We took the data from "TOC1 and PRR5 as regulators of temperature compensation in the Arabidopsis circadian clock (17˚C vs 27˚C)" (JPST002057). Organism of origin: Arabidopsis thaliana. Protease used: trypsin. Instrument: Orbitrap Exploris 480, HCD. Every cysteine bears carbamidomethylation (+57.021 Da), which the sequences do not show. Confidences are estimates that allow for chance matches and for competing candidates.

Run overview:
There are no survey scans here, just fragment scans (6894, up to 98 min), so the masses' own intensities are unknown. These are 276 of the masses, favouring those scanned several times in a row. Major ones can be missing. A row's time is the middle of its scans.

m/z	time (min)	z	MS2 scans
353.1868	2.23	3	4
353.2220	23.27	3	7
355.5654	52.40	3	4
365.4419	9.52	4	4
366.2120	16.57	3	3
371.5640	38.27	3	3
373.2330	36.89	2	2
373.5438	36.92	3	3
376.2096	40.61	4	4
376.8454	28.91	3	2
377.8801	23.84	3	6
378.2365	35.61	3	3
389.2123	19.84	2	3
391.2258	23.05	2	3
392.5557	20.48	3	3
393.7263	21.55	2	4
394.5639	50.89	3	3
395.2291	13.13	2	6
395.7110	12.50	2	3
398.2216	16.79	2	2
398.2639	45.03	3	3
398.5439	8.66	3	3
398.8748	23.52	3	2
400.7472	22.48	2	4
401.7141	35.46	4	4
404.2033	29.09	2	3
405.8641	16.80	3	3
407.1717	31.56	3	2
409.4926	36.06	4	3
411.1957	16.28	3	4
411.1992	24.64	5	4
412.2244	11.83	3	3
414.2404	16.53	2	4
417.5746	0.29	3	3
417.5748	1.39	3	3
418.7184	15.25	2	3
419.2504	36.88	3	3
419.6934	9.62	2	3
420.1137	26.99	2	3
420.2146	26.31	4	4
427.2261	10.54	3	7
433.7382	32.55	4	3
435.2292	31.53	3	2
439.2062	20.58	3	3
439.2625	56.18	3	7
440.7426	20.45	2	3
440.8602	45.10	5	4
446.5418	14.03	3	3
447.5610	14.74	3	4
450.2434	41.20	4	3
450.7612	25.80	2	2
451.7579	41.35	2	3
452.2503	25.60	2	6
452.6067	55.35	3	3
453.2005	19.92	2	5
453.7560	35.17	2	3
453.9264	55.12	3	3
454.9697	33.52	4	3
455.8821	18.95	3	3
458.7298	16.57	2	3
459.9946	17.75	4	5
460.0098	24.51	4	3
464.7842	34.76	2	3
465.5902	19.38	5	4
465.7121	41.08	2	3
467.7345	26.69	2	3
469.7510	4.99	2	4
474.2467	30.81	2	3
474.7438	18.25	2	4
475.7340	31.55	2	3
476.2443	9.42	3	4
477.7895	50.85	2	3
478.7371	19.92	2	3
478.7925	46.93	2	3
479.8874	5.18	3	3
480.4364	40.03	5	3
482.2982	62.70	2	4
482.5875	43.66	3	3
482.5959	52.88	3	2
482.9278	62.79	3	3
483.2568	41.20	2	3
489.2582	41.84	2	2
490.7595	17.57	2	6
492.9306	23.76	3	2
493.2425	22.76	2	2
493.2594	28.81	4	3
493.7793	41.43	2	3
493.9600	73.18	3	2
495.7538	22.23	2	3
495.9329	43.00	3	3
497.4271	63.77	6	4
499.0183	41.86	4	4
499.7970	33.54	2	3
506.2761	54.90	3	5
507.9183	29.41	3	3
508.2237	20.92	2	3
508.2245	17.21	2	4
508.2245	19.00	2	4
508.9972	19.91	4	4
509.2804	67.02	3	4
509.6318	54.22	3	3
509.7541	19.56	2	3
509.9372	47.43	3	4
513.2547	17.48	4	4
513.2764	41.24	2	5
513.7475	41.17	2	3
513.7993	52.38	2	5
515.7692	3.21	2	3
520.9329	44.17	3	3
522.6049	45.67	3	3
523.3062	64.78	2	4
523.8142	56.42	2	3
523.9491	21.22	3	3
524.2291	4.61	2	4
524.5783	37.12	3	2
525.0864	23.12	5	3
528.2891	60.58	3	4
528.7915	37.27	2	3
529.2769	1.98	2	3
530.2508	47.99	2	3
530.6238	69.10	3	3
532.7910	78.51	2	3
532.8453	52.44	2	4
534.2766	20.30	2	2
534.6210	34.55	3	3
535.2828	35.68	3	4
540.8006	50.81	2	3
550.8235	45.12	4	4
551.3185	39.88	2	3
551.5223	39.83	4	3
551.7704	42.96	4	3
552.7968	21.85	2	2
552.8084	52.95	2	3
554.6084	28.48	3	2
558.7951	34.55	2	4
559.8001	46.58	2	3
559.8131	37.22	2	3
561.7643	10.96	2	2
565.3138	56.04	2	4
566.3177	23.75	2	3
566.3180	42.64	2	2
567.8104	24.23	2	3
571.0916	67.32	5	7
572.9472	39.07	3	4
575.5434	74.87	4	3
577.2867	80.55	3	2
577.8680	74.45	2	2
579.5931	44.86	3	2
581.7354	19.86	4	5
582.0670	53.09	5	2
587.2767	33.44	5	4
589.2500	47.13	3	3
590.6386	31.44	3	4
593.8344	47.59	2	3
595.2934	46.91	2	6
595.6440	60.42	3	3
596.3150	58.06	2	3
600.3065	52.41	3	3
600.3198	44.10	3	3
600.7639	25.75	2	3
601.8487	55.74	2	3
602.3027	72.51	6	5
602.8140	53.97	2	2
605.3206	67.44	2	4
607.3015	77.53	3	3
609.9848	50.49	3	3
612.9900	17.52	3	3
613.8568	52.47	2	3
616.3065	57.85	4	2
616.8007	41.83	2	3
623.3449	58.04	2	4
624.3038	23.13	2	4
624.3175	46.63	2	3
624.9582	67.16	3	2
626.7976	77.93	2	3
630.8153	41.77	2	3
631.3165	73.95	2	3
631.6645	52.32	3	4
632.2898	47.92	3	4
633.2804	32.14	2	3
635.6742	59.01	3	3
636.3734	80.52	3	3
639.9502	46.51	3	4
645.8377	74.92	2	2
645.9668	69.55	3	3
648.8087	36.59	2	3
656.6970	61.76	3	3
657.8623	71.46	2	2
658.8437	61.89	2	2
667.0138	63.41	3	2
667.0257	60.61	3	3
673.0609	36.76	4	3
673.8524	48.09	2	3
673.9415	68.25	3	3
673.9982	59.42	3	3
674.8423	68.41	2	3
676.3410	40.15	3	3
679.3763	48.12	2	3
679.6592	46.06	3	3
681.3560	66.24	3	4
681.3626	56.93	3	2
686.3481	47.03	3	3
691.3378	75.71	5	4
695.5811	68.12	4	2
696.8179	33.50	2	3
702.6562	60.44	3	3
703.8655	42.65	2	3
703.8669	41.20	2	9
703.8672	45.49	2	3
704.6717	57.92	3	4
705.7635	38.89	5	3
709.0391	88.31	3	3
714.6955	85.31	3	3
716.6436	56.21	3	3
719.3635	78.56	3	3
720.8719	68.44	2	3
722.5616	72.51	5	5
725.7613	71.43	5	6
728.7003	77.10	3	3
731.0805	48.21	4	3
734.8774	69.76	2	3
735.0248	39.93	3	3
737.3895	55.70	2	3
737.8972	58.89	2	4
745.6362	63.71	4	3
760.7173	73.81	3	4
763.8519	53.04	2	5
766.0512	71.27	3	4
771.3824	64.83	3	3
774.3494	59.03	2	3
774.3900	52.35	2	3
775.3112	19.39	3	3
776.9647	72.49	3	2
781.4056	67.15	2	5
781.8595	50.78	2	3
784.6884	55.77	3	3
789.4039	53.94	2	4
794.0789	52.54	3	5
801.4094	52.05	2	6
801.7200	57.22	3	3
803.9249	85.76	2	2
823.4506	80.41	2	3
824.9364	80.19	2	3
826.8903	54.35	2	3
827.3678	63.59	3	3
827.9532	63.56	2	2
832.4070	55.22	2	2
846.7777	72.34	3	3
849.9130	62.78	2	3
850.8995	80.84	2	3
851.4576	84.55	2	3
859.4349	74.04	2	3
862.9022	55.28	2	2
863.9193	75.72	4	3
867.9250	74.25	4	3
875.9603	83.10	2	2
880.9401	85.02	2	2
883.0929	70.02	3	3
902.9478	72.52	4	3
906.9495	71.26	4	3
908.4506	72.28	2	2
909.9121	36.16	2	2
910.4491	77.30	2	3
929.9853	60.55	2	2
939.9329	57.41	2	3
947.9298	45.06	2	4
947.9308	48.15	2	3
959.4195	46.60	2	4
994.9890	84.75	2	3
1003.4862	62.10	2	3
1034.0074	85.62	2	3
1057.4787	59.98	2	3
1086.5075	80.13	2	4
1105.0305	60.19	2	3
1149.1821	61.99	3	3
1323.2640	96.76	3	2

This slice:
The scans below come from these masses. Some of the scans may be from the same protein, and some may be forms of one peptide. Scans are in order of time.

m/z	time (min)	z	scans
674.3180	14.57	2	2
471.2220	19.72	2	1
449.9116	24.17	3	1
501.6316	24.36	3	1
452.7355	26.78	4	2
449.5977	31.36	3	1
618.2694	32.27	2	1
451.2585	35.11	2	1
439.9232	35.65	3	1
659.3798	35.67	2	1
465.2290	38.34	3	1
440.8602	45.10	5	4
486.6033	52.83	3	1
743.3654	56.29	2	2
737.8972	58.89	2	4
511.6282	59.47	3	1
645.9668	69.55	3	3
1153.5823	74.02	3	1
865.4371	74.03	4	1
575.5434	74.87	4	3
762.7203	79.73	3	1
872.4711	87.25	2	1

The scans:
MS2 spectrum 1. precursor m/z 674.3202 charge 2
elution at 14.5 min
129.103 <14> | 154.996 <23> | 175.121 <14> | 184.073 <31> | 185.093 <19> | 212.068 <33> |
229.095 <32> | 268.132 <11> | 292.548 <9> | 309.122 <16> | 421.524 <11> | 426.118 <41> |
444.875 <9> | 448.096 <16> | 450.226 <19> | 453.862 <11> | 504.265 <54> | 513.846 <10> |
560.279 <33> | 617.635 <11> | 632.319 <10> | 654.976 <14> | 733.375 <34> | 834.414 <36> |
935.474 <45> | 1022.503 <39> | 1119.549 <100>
Top candidate: NNPSTTTQPMTR
Conf.: 99%
Protein: NAC domain-containing protein 87 (NAC087, Q9FK44)
Peak labels:
  175.121 y1
  185.093 internal PS
  212.068 b2-NH3
  229.095 b2
  309.122 b3-NH3
  504.265 y4
  560.279 y10^2
  632.319 y5
  733.375 y6
  834.414 y7
  935.474 y8
  1022.503 y9
  1119.549 y10

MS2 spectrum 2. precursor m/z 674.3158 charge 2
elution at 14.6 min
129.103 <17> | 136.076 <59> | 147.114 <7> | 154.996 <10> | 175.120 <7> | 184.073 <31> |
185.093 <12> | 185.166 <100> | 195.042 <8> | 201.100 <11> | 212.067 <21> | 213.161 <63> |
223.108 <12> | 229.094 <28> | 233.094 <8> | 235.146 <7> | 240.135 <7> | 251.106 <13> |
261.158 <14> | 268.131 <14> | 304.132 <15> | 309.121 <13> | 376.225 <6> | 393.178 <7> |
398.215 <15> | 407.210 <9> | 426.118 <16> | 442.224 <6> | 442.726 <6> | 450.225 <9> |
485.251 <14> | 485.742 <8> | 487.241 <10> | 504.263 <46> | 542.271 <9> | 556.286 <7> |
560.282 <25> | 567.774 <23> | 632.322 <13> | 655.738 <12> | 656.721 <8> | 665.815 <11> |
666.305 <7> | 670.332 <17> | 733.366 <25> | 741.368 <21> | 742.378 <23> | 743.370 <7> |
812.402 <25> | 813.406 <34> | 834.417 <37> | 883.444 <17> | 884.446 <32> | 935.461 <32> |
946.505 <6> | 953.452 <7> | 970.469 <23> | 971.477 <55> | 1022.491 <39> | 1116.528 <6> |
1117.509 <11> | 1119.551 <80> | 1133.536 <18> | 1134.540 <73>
The same precursor as scan 1 and at about the same time. The peaks in common include that scan's y4, y5, y6, y7, y8, y9, y10 and y10^2.
Top candidate: NNPSTTTQPMTR
Conf.: 90%
Protein: NAC domain-containing protein 87 (NAC087, Q9FK44)
Peak labels:
  175.120 y1
  201.100 a2
  212.067 b2-NH3
  229.094 b2
  309.121 b3-NH3
  407.210 y3
  504.263 y4
  560.282 y10^2
  632.322 y5
  665.815 precursor-NH3^2
  733.366 y6
  834.417 y7
  935.461 y8
  1022.491 y9
  1119.551 y10

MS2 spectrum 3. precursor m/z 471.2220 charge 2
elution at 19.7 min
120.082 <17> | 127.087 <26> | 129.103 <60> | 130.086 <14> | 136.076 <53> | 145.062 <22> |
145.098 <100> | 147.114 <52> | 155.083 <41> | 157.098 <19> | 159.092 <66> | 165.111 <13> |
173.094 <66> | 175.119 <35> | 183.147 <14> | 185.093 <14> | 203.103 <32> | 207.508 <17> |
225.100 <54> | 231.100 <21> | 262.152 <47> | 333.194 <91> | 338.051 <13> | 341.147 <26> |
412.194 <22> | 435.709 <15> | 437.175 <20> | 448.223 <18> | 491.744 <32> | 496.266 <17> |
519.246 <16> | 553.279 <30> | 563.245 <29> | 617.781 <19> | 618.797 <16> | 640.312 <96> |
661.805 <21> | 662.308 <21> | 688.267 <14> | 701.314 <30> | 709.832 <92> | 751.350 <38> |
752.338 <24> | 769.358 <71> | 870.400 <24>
Top candidate: ATESGYWK
Conf.: 99%
Protein: NAC domain-containing protein 87 (NAC087, Q9FK44)
Peak labels:
  129.103 y1-H2O
  130.086 y1-NH3
  136.076 immonium Y
  145.062 internal SG
  145.098 a2
  147.114 y1
  155.083 b2-H2O
  159.092 immonium W
  173.094 b2
  203.103 internal TE-CO
  231.100 internal TE
  333.194 y2
  435.709 y7^2
  496.266 y3
  553.279 y4
  640.312 y5
  751.350 y6-H2O
  752.338 y6-NH3
  769.358 y6
  870.400 y7

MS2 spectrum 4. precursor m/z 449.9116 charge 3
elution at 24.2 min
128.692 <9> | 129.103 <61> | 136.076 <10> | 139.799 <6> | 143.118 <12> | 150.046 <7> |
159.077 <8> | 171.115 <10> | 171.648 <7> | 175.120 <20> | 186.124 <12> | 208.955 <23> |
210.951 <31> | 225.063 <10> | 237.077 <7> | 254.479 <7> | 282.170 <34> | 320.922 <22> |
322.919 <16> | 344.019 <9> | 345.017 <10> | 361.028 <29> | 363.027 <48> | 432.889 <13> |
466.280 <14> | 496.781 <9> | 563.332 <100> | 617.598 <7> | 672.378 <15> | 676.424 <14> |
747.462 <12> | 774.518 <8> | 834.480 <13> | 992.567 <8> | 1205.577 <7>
Top candidate: no reliable match

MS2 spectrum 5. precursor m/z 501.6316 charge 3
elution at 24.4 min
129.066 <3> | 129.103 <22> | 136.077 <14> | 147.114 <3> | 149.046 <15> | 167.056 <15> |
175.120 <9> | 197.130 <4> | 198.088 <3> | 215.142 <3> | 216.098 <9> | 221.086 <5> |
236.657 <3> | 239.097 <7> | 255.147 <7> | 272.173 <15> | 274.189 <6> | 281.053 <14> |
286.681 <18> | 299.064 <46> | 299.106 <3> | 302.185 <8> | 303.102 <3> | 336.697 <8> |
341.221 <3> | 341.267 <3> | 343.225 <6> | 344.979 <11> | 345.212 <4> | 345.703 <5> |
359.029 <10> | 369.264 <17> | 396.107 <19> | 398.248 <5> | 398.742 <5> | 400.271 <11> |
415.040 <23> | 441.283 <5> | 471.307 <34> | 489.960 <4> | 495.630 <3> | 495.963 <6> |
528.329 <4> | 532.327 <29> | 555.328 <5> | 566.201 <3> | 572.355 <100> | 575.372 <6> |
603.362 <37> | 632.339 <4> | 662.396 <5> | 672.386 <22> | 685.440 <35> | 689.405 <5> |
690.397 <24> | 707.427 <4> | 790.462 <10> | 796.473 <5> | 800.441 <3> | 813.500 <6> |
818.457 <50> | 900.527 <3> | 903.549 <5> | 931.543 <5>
Top candidate: RVIYASQITAKPR
Conf.: 99%
Protein: Elongation factor 2 (LOS1, Q9ASR1)
Peak labels:
  136.077 immonium Y
  175.120 y1
  197.130 internal IT-H2O
  198.088 internal SQ-H2O
  215.142 internal IT
  216.098 internal SQ
  255.147 y2-NH3
  272.173 y2
  286.681 y5^2
  302.185 b5^2
  336.697 b6-H2O^2
  341.267 a3
  343.225 y6^2
  345.703 b6^2
  369.264 b3
  398.248 y7-H2O^2
  398.742 y7-NH3^2
  400.271 y3
  471.307 y4
  495.630 precursor-H2O^3
  495.963 precursor-NH3^3
  532.327 b4
  555.328 y5-NH3
  572.355 y5
  575.372 a5
  603.362 b5
  672.386 b6-H2O
  685.440 y6
  690.397 b6
  790.462 a7
  796.473 y7-NH3
  800.441 b7-H2O
  813.500 y7
  818.457 b7
  900.527 y8
  903.549 a8
  931.543 b8

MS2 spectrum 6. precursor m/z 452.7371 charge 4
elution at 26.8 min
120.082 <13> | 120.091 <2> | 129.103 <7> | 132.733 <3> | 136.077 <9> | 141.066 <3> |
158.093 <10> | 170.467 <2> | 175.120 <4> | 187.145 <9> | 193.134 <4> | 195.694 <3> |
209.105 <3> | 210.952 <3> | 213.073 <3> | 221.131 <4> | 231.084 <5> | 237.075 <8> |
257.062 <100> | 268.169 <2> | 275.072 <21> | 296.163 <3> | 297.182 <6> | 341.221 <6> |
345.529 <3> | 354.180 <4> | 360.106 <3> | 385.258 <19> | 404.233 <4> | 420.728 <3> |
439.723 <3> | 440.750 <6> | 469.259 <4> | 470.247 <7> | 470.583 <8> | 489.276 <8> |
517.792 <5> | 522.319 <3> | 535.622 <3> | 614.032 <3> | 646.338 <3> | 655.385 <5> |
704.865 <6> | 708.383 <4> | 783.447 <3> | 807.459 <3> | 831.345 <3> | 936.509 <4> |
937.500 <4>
Top candidate: NATLTNEKEVDAHPIR
Conf.: 75%
Runners-up: NATLTNEKEVDAHPLR, probability 15%
These differ only by I and L, which have the same mass.
Protein: Elongation factor 2 (LOS1, Q9ASR1)
Peak labels, assuming the first:
  158.093 a2
  175.120 y1
  193.134 y3^2
  297.182 y5^2
  385.258 y3
  404.233 y7^2
  470.247 y12^3
  470.583 y12^3+i
  522.319 y4
  704.865 y12^2
  708.383 y6
  807.459 y7
  936.509 y8

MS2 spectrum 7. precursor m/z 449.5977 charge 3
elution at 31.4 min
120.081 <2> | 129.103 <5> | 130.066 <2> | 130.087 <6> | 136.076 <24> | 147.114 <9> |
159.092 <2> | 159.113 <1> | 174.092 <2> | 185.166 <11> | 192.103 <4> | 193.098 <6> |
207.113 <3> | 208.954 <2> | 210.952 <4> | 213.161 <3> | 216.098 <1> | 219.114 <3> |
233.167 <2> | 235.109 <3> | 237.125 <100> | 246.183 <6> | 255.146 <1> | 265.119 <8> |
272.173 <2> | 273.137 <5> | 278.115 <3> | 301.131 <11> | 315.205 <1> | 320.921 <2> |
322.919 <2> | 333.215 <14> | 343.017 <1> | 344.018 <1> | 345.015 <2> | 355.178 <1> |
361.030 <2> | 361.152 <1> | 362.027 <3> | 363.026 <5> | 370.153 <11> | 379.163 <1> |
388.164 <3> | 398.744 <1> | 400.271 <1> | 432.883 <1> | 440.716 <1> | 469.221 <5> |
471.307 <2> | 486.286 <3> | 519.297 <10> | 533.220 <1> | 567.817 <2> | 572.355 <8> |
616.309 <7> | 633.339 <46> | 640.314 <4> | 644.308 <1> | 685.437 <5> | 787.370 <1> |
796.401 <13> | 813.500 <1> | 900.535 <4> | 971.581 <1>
Compared with scan 5, this peptide measures about 156.10 Da lighter. The peaks in common include that scan's y2, y3, y4, y5, y6, y7 and y8. Moved by the same mass: that scan's b3 to 213.161 (b2 here).
Top candidate: VIYASQITAKPR
Conf.: 99%
Protein: Elongation factor 2 (LOS1, Q9ASR1)
Peak labels:
  136.076 immonium Y
  185.166 a2
  213.161 b2
  255.146 y2-NH3
  272.173 y2
  398.744 y7-NH3^2
  400.271 y3
  471.307 y4
  486.286 y9^2
  567.817 y10^2
  572.355 y5
  685.437 y6
  813.500 y7
  900.535 y8
  971.581 y9
Likely co-fragmented peptide: TYNWSVK (2+), giving y1 147.114, y2 246.183, b2 265.119, y3 333.215, b3 379.163, y4 519.297, y5 633.339, y6 796.401

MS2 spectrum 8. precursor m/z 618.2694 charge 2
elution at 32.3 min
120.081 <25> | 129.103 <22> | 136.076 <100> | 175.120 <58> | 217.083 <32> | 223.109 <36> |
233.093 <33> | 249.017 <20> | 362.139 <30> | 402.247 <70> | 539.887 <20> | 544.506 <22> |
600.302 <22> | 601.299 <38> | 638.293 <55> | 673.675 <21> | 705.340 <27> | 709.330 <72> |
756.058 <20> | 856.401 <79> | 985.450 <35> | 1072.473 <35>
Top candidate: YSEFAGNYER
Conf.: 99%
Protein: CCHC-type domain-containing protein (AN1_LOCUS14673, A0A654FI58)
Peak labels:
  120.081 immonium F
  136.076 immonium Y
  175.120 y1
  217.083 internal SE
  223.109 a2
  233.093 b2-H2O
  362.139 b3-H2O
  638.293 y5
  709.330 y6
  856.401 y7
  985.450 y8
  1072.473 y9

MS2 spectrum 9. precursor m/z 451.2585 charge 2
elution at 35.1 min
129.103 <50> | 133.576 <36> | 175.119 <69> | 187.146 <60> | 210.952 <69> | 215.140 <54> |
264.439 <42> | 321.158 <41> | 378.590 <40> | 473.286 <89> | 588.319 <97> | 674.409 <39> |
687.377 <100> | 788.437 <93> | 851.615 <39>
Top candidate: ITVDLQGR
Conf.: 80%
Runners-up: anything else, probability 20%
Protein: Small ribosomal subunit protein uS8my (RPS15AE, Q9M0E0) (or a close relative), if the peptide is right
Peak labels:
  175.119 y1
  187.146 a2
  215.140 b2
  473.286 y4
  588.319 y5
  687.377 y6
  788.437 y7

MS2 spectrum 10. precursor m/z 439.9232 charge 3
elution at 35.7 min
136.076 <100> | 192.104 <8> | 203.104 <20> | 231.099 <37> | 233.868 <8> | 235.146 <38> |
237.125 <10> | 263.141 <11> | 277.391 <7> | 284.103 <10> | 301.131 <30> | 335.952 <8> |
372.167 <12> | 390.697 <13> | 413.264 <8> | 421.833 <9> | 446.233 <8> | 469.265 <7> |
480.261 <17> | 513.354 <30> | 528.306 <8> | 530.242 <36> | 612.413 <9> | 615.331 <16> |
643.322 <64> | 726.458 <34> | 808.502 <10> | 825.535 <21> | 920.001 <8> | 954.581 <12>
Top candidate: VYTEVNVIRPK
Conf.: 99%
Protein: Casein kinase II subunit alpha-1 (CKA1, Q08467)
Peak labels:
  136.076 immonium Y
  203.104 internal TE-CO
  231.099 internal TE
  235.146 a2
  263.141 b2
  413.264 y7^2
  513.354 y4
  528.306 y9^2
  612.413 y5
  726.458 y6
  808.502 y7-NH3
  825.535 y7
  954.581 y8

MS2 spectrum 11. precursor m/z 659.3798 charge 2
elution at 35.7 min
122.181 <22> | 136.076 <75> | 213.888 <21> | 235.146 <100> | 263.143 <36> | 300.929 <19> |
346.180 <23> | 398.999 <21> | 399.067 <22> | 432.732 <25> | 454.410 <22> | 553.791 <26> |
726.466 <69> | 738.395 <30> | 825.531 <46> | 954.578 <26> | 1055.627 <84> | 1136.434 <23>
Same neutral mass as scan 10, in a different charge state and at about the same time. The peaks in common include scan 10's b2, y6, y7 and y8.
Top candidate: VYTEVNVIRPK
Conf.: 90%
Protein: Casein kinase II subunit alpha-1 (CKA1, Q08467)
Peak labels:
  136.076 immonium Y
  235.146 a2
  263.143 b2
  346.180 b3-H2O
  726.466 y6
  825.531 y7
  954.578 y8
  1055.627 y9

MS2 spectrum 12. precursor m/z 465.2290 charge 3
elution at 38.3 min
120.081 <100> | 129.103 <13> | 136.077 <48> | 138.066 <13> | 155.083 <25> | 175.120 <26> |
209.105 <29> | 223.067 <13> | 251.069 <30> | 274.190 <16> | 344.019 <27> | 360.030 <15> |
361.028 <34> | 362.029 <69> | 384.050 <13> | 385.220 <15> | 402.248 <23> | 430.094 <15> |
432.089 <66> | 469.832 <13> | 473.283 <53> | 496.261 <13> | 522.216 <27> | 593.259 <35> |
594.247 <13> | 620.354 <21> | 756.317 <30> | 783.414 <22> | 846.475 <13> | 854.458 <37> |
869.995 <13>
Top candidate: EAMAHAYFAQVR
Conf.: 99%
Protein: Casein kinase II subunit alpha-1 (CKA1, Q08467)
Peak labels:
  120.081 immonium F
  136.077 immonium Y
  175.120 y1
  209.105 internal AH
  274.190 y2
  385.220 y3-NH3
  402.248 y3
  473.283 y4
  496.261 y8^2
  522.216 b5-H2O
  593.259 b6-H2O
  620.354 y5
  756.317 b7-H2O
  783.414 y6
  854.458 y7

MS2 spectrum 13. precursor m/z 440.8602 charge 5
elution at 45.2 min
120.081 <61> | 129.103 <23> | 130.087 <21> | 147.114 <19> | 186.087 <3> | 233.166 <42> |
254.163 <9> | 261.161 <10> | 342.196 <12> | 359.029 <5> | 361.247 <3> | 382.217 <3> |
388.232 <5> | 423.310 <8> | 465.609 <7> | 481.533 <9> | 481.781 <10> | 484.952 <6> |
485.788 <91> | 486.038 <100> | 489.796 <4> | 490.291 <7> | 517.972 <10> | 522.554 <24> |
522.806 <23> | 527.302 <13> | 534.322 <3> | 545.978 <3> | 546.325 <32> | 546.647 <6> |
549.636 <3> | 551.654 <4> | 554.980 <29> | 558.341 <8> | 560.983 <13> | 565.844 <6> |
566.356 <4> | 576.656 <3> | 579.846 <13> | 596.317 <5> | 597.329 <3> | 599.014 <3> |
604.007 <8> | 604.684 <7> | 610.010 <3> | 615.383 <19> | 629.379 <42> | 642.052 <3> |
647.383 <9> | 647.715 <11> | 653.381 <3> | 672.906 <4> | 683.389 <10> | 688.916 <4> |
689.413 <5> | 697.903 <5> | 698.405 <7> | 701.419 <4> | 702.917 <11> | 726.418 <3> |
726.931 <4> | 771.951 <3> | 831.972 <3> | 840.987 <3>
Top candidate: IFPRPTSGPLRPVVHGQTLK
Conf.: 90%
Protein: Large ribosomal subunit protein eL13z (RPL13B, P41127) (or a close relative)
Peak labels:
  120.081 immonium F
  129.103 y1-H2O
  130.087 y1-NH3
  147.114 y1
  233.166 a2
  261.161 b2
  342.196 y6^2
  361.247 y3
  489.796 y9^2
  546.325 y5
  596.317 internal PRPTSG
  615.383 y11-H2O^2
  647.383 y18^3
  647.715 b18^3
  672.906 y12^2
  683.389 y6
  701.419 y13^2

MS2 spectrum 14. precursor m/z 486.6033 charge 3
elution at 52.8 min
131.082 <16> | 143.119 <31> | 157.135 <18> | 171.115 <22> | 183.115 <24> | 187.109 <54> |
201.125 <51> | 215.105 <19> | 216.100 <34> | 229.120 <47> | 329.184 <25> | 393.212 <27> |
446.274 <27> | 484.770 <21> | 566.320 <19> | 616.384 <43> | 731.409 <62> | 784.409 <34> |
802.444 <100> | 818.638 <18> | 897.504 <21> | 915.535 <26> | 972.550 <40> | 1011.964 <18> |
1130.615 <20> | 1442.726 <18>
Top candidate: LDVSAGLADAELRK
Conf.: 99%
Protein: LOW protein: zinc finger CCCH domain protein (MYN8.5, Q9LV05)
Peak labels:
  143.119 internal GL-CO
  171.115 internal GL
  187.109 internal VS
  201.125 a2
  215.105 internal DV
  216.100 internal SAG
  229.120 b2
  329.184 internal SAGL
  393.212 y7-NH3^2
  616.384 y5
  731.409 y6
  802.444 y7
  897.504 y8-H2O
  915.535 y8
  972.550 y9
  1130.615 y11

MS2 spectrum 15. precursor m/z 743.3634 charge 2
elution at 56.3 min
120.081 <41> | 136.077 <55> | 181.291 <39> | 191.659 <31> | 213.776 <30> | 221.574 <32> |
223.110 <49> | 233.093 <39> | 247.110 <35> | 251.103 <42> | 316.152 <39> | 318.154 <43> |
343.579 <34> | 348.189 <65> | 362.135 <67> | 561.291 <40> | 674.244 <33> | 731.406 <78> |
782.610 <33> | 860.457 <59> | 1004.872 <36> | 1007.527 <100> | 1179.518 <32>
Top candidate: YSEVFEGINVNSK
Conf.: 99%
Protein: Casein kinase II subunit alpha-1 (CKA1, Q08467)
Peak labels:
  120.081 immonium F
  136.077 immonium Y
  223.110 a2
  233.093 b2-H2O
  251.103 b2
  316.152 internal SEV
  348.189 y3
  362.135 b3-H2O
  561.291 y5
  731.406 y7
  860.457 y8
  1007.527 y9

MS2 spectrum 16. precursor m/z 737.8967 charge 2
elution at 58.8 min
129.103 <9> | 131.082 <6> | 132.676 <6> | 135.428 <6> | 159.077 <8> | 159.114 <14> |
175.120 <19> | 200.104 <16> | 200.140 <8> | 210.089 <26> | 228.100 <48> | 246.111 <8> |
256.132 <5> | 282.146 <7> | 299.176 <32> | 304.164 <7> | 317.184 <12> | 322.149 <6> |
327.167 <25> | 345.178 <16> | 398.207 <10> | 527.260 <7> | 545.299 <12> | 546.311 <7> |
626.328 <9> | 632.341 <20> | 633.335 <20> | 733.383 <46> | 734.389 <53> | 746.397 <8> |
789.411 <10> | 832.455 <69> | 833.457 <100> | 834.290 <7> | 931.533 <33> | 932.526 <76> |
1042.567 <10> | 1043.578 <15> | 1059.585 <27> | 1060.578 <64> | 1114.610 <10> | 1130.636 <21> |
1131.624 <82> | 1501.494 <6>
Top candidate: ASSVAQVVTSLQER
Conf.: 99%
Protein: ATP synthase subunit alpha, chloroplastic (atpA, P56757)
Peak labels:
  131.082 a2
  159.077 b2
  175.120 y1
  228.100 b3-H2O
  246.111 b3
  299.176 internal VAQ
  304.164 y2
  317.184 a4
  327.167 b4-H2O
  345.178 b4
  398.207 b5-H2O
  632.341 y5
  733.383 y6
  832.455 y7
  931.533 y8
  1042.567 y9-NH3
  1043.578 b11
  1059.585 y9
  1130.636 y10

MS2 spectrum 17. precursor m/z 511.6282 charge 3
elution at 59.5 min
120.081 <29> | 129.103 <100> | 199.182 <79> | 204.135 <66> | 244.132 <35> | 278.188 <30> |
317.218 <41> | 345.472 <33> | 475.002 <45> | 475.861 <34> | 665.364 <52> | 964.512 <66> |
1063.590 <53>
Top candidate: LLDKVGLEGYQIGK
Conf.: 90%
Protein: Myosin-6 (XI-2, Q9LKB9)
Peak labels:
  129.103 y1-H2O
  199.182 a2
  204.135 y2
  244.132 internal DK
  317.218 y3
  665.364 y6
  964.512 y9
  1063.590 y10

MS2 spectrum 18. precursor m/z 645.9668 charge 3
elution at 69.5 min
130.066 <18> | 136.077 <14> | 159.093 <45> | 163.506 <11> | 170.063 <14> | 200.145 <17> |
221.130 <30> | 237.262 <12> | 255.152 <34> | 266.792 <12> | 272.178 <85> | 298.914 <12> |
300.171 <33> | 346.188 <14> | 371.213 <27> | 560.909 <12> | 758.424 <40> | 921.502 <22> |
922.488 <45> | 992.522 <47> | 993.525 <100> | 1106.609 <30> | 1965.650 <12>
Top candidate: not identified

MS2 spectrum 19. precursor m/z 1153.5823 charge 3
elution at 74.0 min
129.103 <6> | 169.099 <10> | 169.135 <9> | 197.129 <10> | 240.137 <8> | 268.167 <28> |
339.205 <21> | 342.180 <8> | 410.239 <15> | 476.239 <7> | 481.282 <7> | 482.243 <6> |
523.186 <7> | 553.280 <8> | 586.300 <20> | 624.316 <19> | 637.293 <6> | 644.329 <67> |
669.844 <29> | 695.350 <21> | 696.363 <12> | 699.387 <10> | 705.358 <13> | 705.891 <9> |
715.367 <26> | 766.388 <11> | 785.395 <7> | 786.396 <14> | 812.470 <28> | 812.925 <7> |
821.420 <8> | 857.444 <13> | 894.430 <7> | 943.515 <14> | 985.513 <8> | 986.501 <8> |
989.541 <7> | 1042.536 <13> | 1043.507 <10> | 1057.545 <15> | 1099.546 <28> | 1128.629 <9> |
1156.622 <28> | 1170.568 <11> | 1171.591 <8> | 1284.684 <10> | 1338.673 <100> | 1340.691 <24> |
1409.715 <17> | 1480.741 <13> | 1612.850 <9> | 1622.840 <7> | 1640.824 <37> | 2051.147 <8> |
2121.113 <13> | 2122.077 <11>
Top candidate: RNVTDLIMNVGAGGGGGAPVAAAAPAAGGGAAAAPAAEEK
Conf.: 99%
Protein: Large ribosomal subunit protein P1w (RPP1A, Q8LCW9)
Peak labels:
  129.103 y1-H2O
  169.099 internal AP
  169.135 internal PV-CO
  197.129 internal PV
  240.137 internal AAP
  268.167 internal APV
  339.205 internal APVA
  342.180 internal NVGA
  476.239 y4
  481.282 internal PVAAAA
  586.300 b5
  644.329 y6
  669.844 y16^2
  696.363 y17-H2O^2
  699.387 b6
  705.358 y17^2
  715.367 y7
  785.395 b17^2
  786.396 y8
  812.470 b7
  857.444 y9
  943.515 b8
  985.513 y11
  1042.536 y12
  1057.545 b9
  1099.546 y13
  1128.629 a10
  1156.622 b10
  1170.568 y14
  1171.591 b27-H2O^2
  1284.684 b12
  1338.673 y16
  1409.715 y17
  1480.741 y18
  1622.840 y20
  1640.824 b18
  2121.113 b24

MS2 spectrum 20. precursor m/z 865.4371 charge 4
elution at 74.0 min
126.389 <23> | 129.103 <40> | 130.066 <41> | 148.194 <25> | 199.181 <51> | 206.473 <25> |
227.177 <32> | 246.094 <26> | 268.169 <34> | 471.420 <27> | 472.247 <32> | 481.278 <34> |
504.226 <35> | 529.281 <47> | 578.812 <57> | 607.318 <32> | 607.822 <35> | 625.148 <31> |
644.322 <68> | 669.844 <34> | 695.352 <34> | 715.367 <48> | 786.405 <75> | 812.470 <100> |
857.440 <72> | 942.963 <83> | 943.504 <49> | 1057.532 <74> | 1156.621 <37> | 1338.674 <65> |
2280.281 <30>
The same neutral mass as scan 19, in a different charge state and at about the same time. Recurring here: that scan's b9, b10, y6, y7, y8, y9, y16 and y16^2.
Top candidate: RNVTDLIMNVGAGGGGGAPVAAAAPAAGGGAAAAPAAEEK
Conf.: 90%
Protein: Large ribosomal subunit protein P1w (RPP1A, Q8LCW9)
Peak labels:
  129.103 y1-H2O
  130.066 y2-NH3^2
  199.181 internal LI-CO
  227.177 internal LI
  246.094 internal MN
  268.169 internal APV
  472.247 b8^2
  481.278 internal PVAAAA
  529.281 b9^2
  578.812 b10^2
  607.318 b11^2
  607.822 b11^2+i
  644.322 y6
  669.844 y16^2
  715.367 y7
  786.405 y8
  812.470 b7
  857.440 y9
  943.504 b8
  1057.532 b9
  1156.621 b10
  1338.674 y16

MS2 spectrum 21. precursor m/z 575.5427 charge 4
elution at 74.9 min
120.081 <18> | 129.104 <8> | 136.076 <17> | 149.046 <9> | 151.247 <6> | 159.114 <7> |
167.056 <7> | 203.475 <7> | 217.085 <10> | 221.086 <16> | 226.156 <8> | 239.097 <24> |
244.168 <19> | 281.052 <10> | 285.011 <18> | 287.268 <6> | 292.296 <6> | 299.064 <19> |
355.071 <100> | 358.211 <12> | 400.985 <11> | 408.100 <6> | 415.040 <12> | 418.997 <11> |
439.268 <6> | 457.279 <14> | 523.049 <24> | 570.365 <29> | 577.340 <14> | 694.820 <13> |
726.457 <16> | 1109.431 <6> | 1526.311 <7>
Top candidate: RKDGVFMYFEDNAGVIVNPK
Conf.: 90%
Protein: Large ribosomal subunit protein uL14x/uL14z/uL14y (RPL23A, P49690)
Peak labels:
  120.081 immonium F
  129.104 y1-H2O
  136.076 immonium Y
  226.156 y2-H2O
  244.168 y2
  358.211 y3
  439.268 y4-H2O
  457.279 y4
  570.365 y5
  694.820 b11^2
  726.457 y7

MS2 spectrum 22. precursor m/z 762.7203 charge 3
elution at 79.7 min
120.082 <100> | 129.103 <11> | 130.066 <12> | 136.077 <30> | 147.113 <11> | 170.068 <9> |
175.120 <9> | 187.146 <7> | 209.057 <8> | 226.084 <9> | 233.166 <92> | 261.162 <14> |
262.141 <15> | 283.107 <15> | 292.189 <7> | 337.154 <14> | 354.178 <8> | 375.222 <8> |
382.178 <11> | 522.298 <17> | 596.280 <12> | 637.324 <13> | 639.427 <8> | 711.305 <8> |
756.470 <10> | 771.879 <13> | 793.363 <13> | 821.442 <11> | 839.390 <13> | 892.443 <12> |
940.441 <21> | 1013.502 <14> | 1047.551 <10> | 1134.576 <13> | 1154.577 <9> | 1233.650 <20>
Top candidate: FINADNQHLVSPEAIDFLDK
Conf.: 99%
Protein: Casein kinase II subunit alpha-1 (CKA1, Q08467) (or a close relative)
Peak labels:
  120.082 immonium F
  129.103 y1-H2O
  147.113 y1
  233.166 a2
  261.162 b2
  262.141 y2
  375.222 y3
  522.298 y4
  637.324 y5
  821.442 y7
  940.441 b8
  1013.502 y18^2
  1047.551 y9
  1134.576 y10
  1233.650 y11

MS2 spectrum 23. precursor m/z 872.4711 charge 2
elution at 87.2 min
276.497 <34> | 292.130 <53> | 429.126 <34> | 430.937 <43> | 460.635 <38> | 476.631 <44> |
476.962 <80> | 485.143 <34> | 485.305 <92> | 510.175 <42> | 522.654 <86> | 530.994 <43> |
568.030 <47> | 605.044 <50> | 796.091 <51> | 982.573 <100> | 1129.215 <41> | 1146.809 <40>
Top candidate: YQLELDPQLEALVGR
Conf.: 40%
Runners-up: anything else, probability 60%
Protein: Casein kinase II subunit alpha-1 (CKA1, Q08467), if the peptide is right
Peak labels:
  292.130 b2
  982.573 y9

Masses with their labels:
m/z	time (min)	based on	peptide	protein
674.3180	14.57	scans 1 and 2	NNPSTTTQPMTR	NAC087
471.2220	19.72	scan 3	ATESGYWK	NAC087
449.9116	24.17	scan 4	no label	-
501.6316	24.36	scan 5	RVIYASQITAKPR	LOS1
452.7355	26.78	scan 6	NATLTNEKEVDAHPIR (I or L uncertain)	LOS1
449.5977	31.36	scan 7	VIYASQITAKPR	LOS1
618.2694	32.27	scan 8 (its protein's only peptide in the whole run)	YSEFAGNYER	CCHC-type domain-containing protein (A0A654FI58) (rests on one peptide)
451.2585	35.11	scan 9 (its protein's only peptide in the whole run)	ITVDLQGR (uncertain)	RPS15AE (or a close relative), if the peptide is right (rests on one peptide)
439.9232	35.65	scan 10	VYTEVNVIRPK	CKA1
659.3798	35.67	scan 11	VYTEVNVIRPK	CKA1
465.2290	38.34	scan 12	EAMAHAYFAQVR	CKA1
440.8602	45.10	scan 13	IFPRPTSGPLRPVVHGQTLK	RPL13B (or a close relative)
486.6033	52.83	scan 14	LDVSAGLADAELRK	MYN8.5
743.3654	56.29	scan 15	YSEVFEGINVNSK	CKA1
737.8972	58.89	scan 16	ASSVAQVVTSLQER	atpA
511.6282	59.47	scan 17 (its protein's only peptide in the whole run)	LLDKVGLEGYQIGK	XI-2 (rests on one peptide)
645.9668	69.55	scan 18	no label	-
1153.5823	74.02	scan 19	RNVTDLIMNVGAGGGGGAPVAAAAPAAGGGAAAAPAAEEK	RPP1A
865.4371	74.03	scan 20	RNVTDLIMNVGAGGGGGAPVAAAAPAAGGGAAAAPAAEEK	RPP1A
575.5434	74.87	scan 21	RKDGVFMYFEDNAGVIVNPK	RPL23A
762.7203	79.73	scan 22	FINADNQHLVSPEAIDFLDK	CKA1 (or a close relative)
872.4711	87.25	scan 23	YQLELDPQLEALVGR (only a guess)	CKA1, if the peptide is right

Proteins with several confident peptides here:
- Scans 1, 2 and 3: 2 peptides of NAC domain-containing protein 87 (NAC087, Q9FK44). These scans cover residues 96-103 and 173-184 of its 335 residues.
- Scans 5, 6 and 7: 3 peptides of Elongation factor 2 (LOS1, Q9ASR1). These scans cover residues 464-479 and 712-724 of its 843 residues.
- Scans 10, 11, 12, 15 and 22: 4 peptides of Casein kinase II subunit alpha-1 (CKA1, Q08467). These scans cover residues 82-92, 121-133, 355-374 and 388-399 of its 409 residues. 1 of the peptides could also come from a close relative. Scan 23 may belong here too.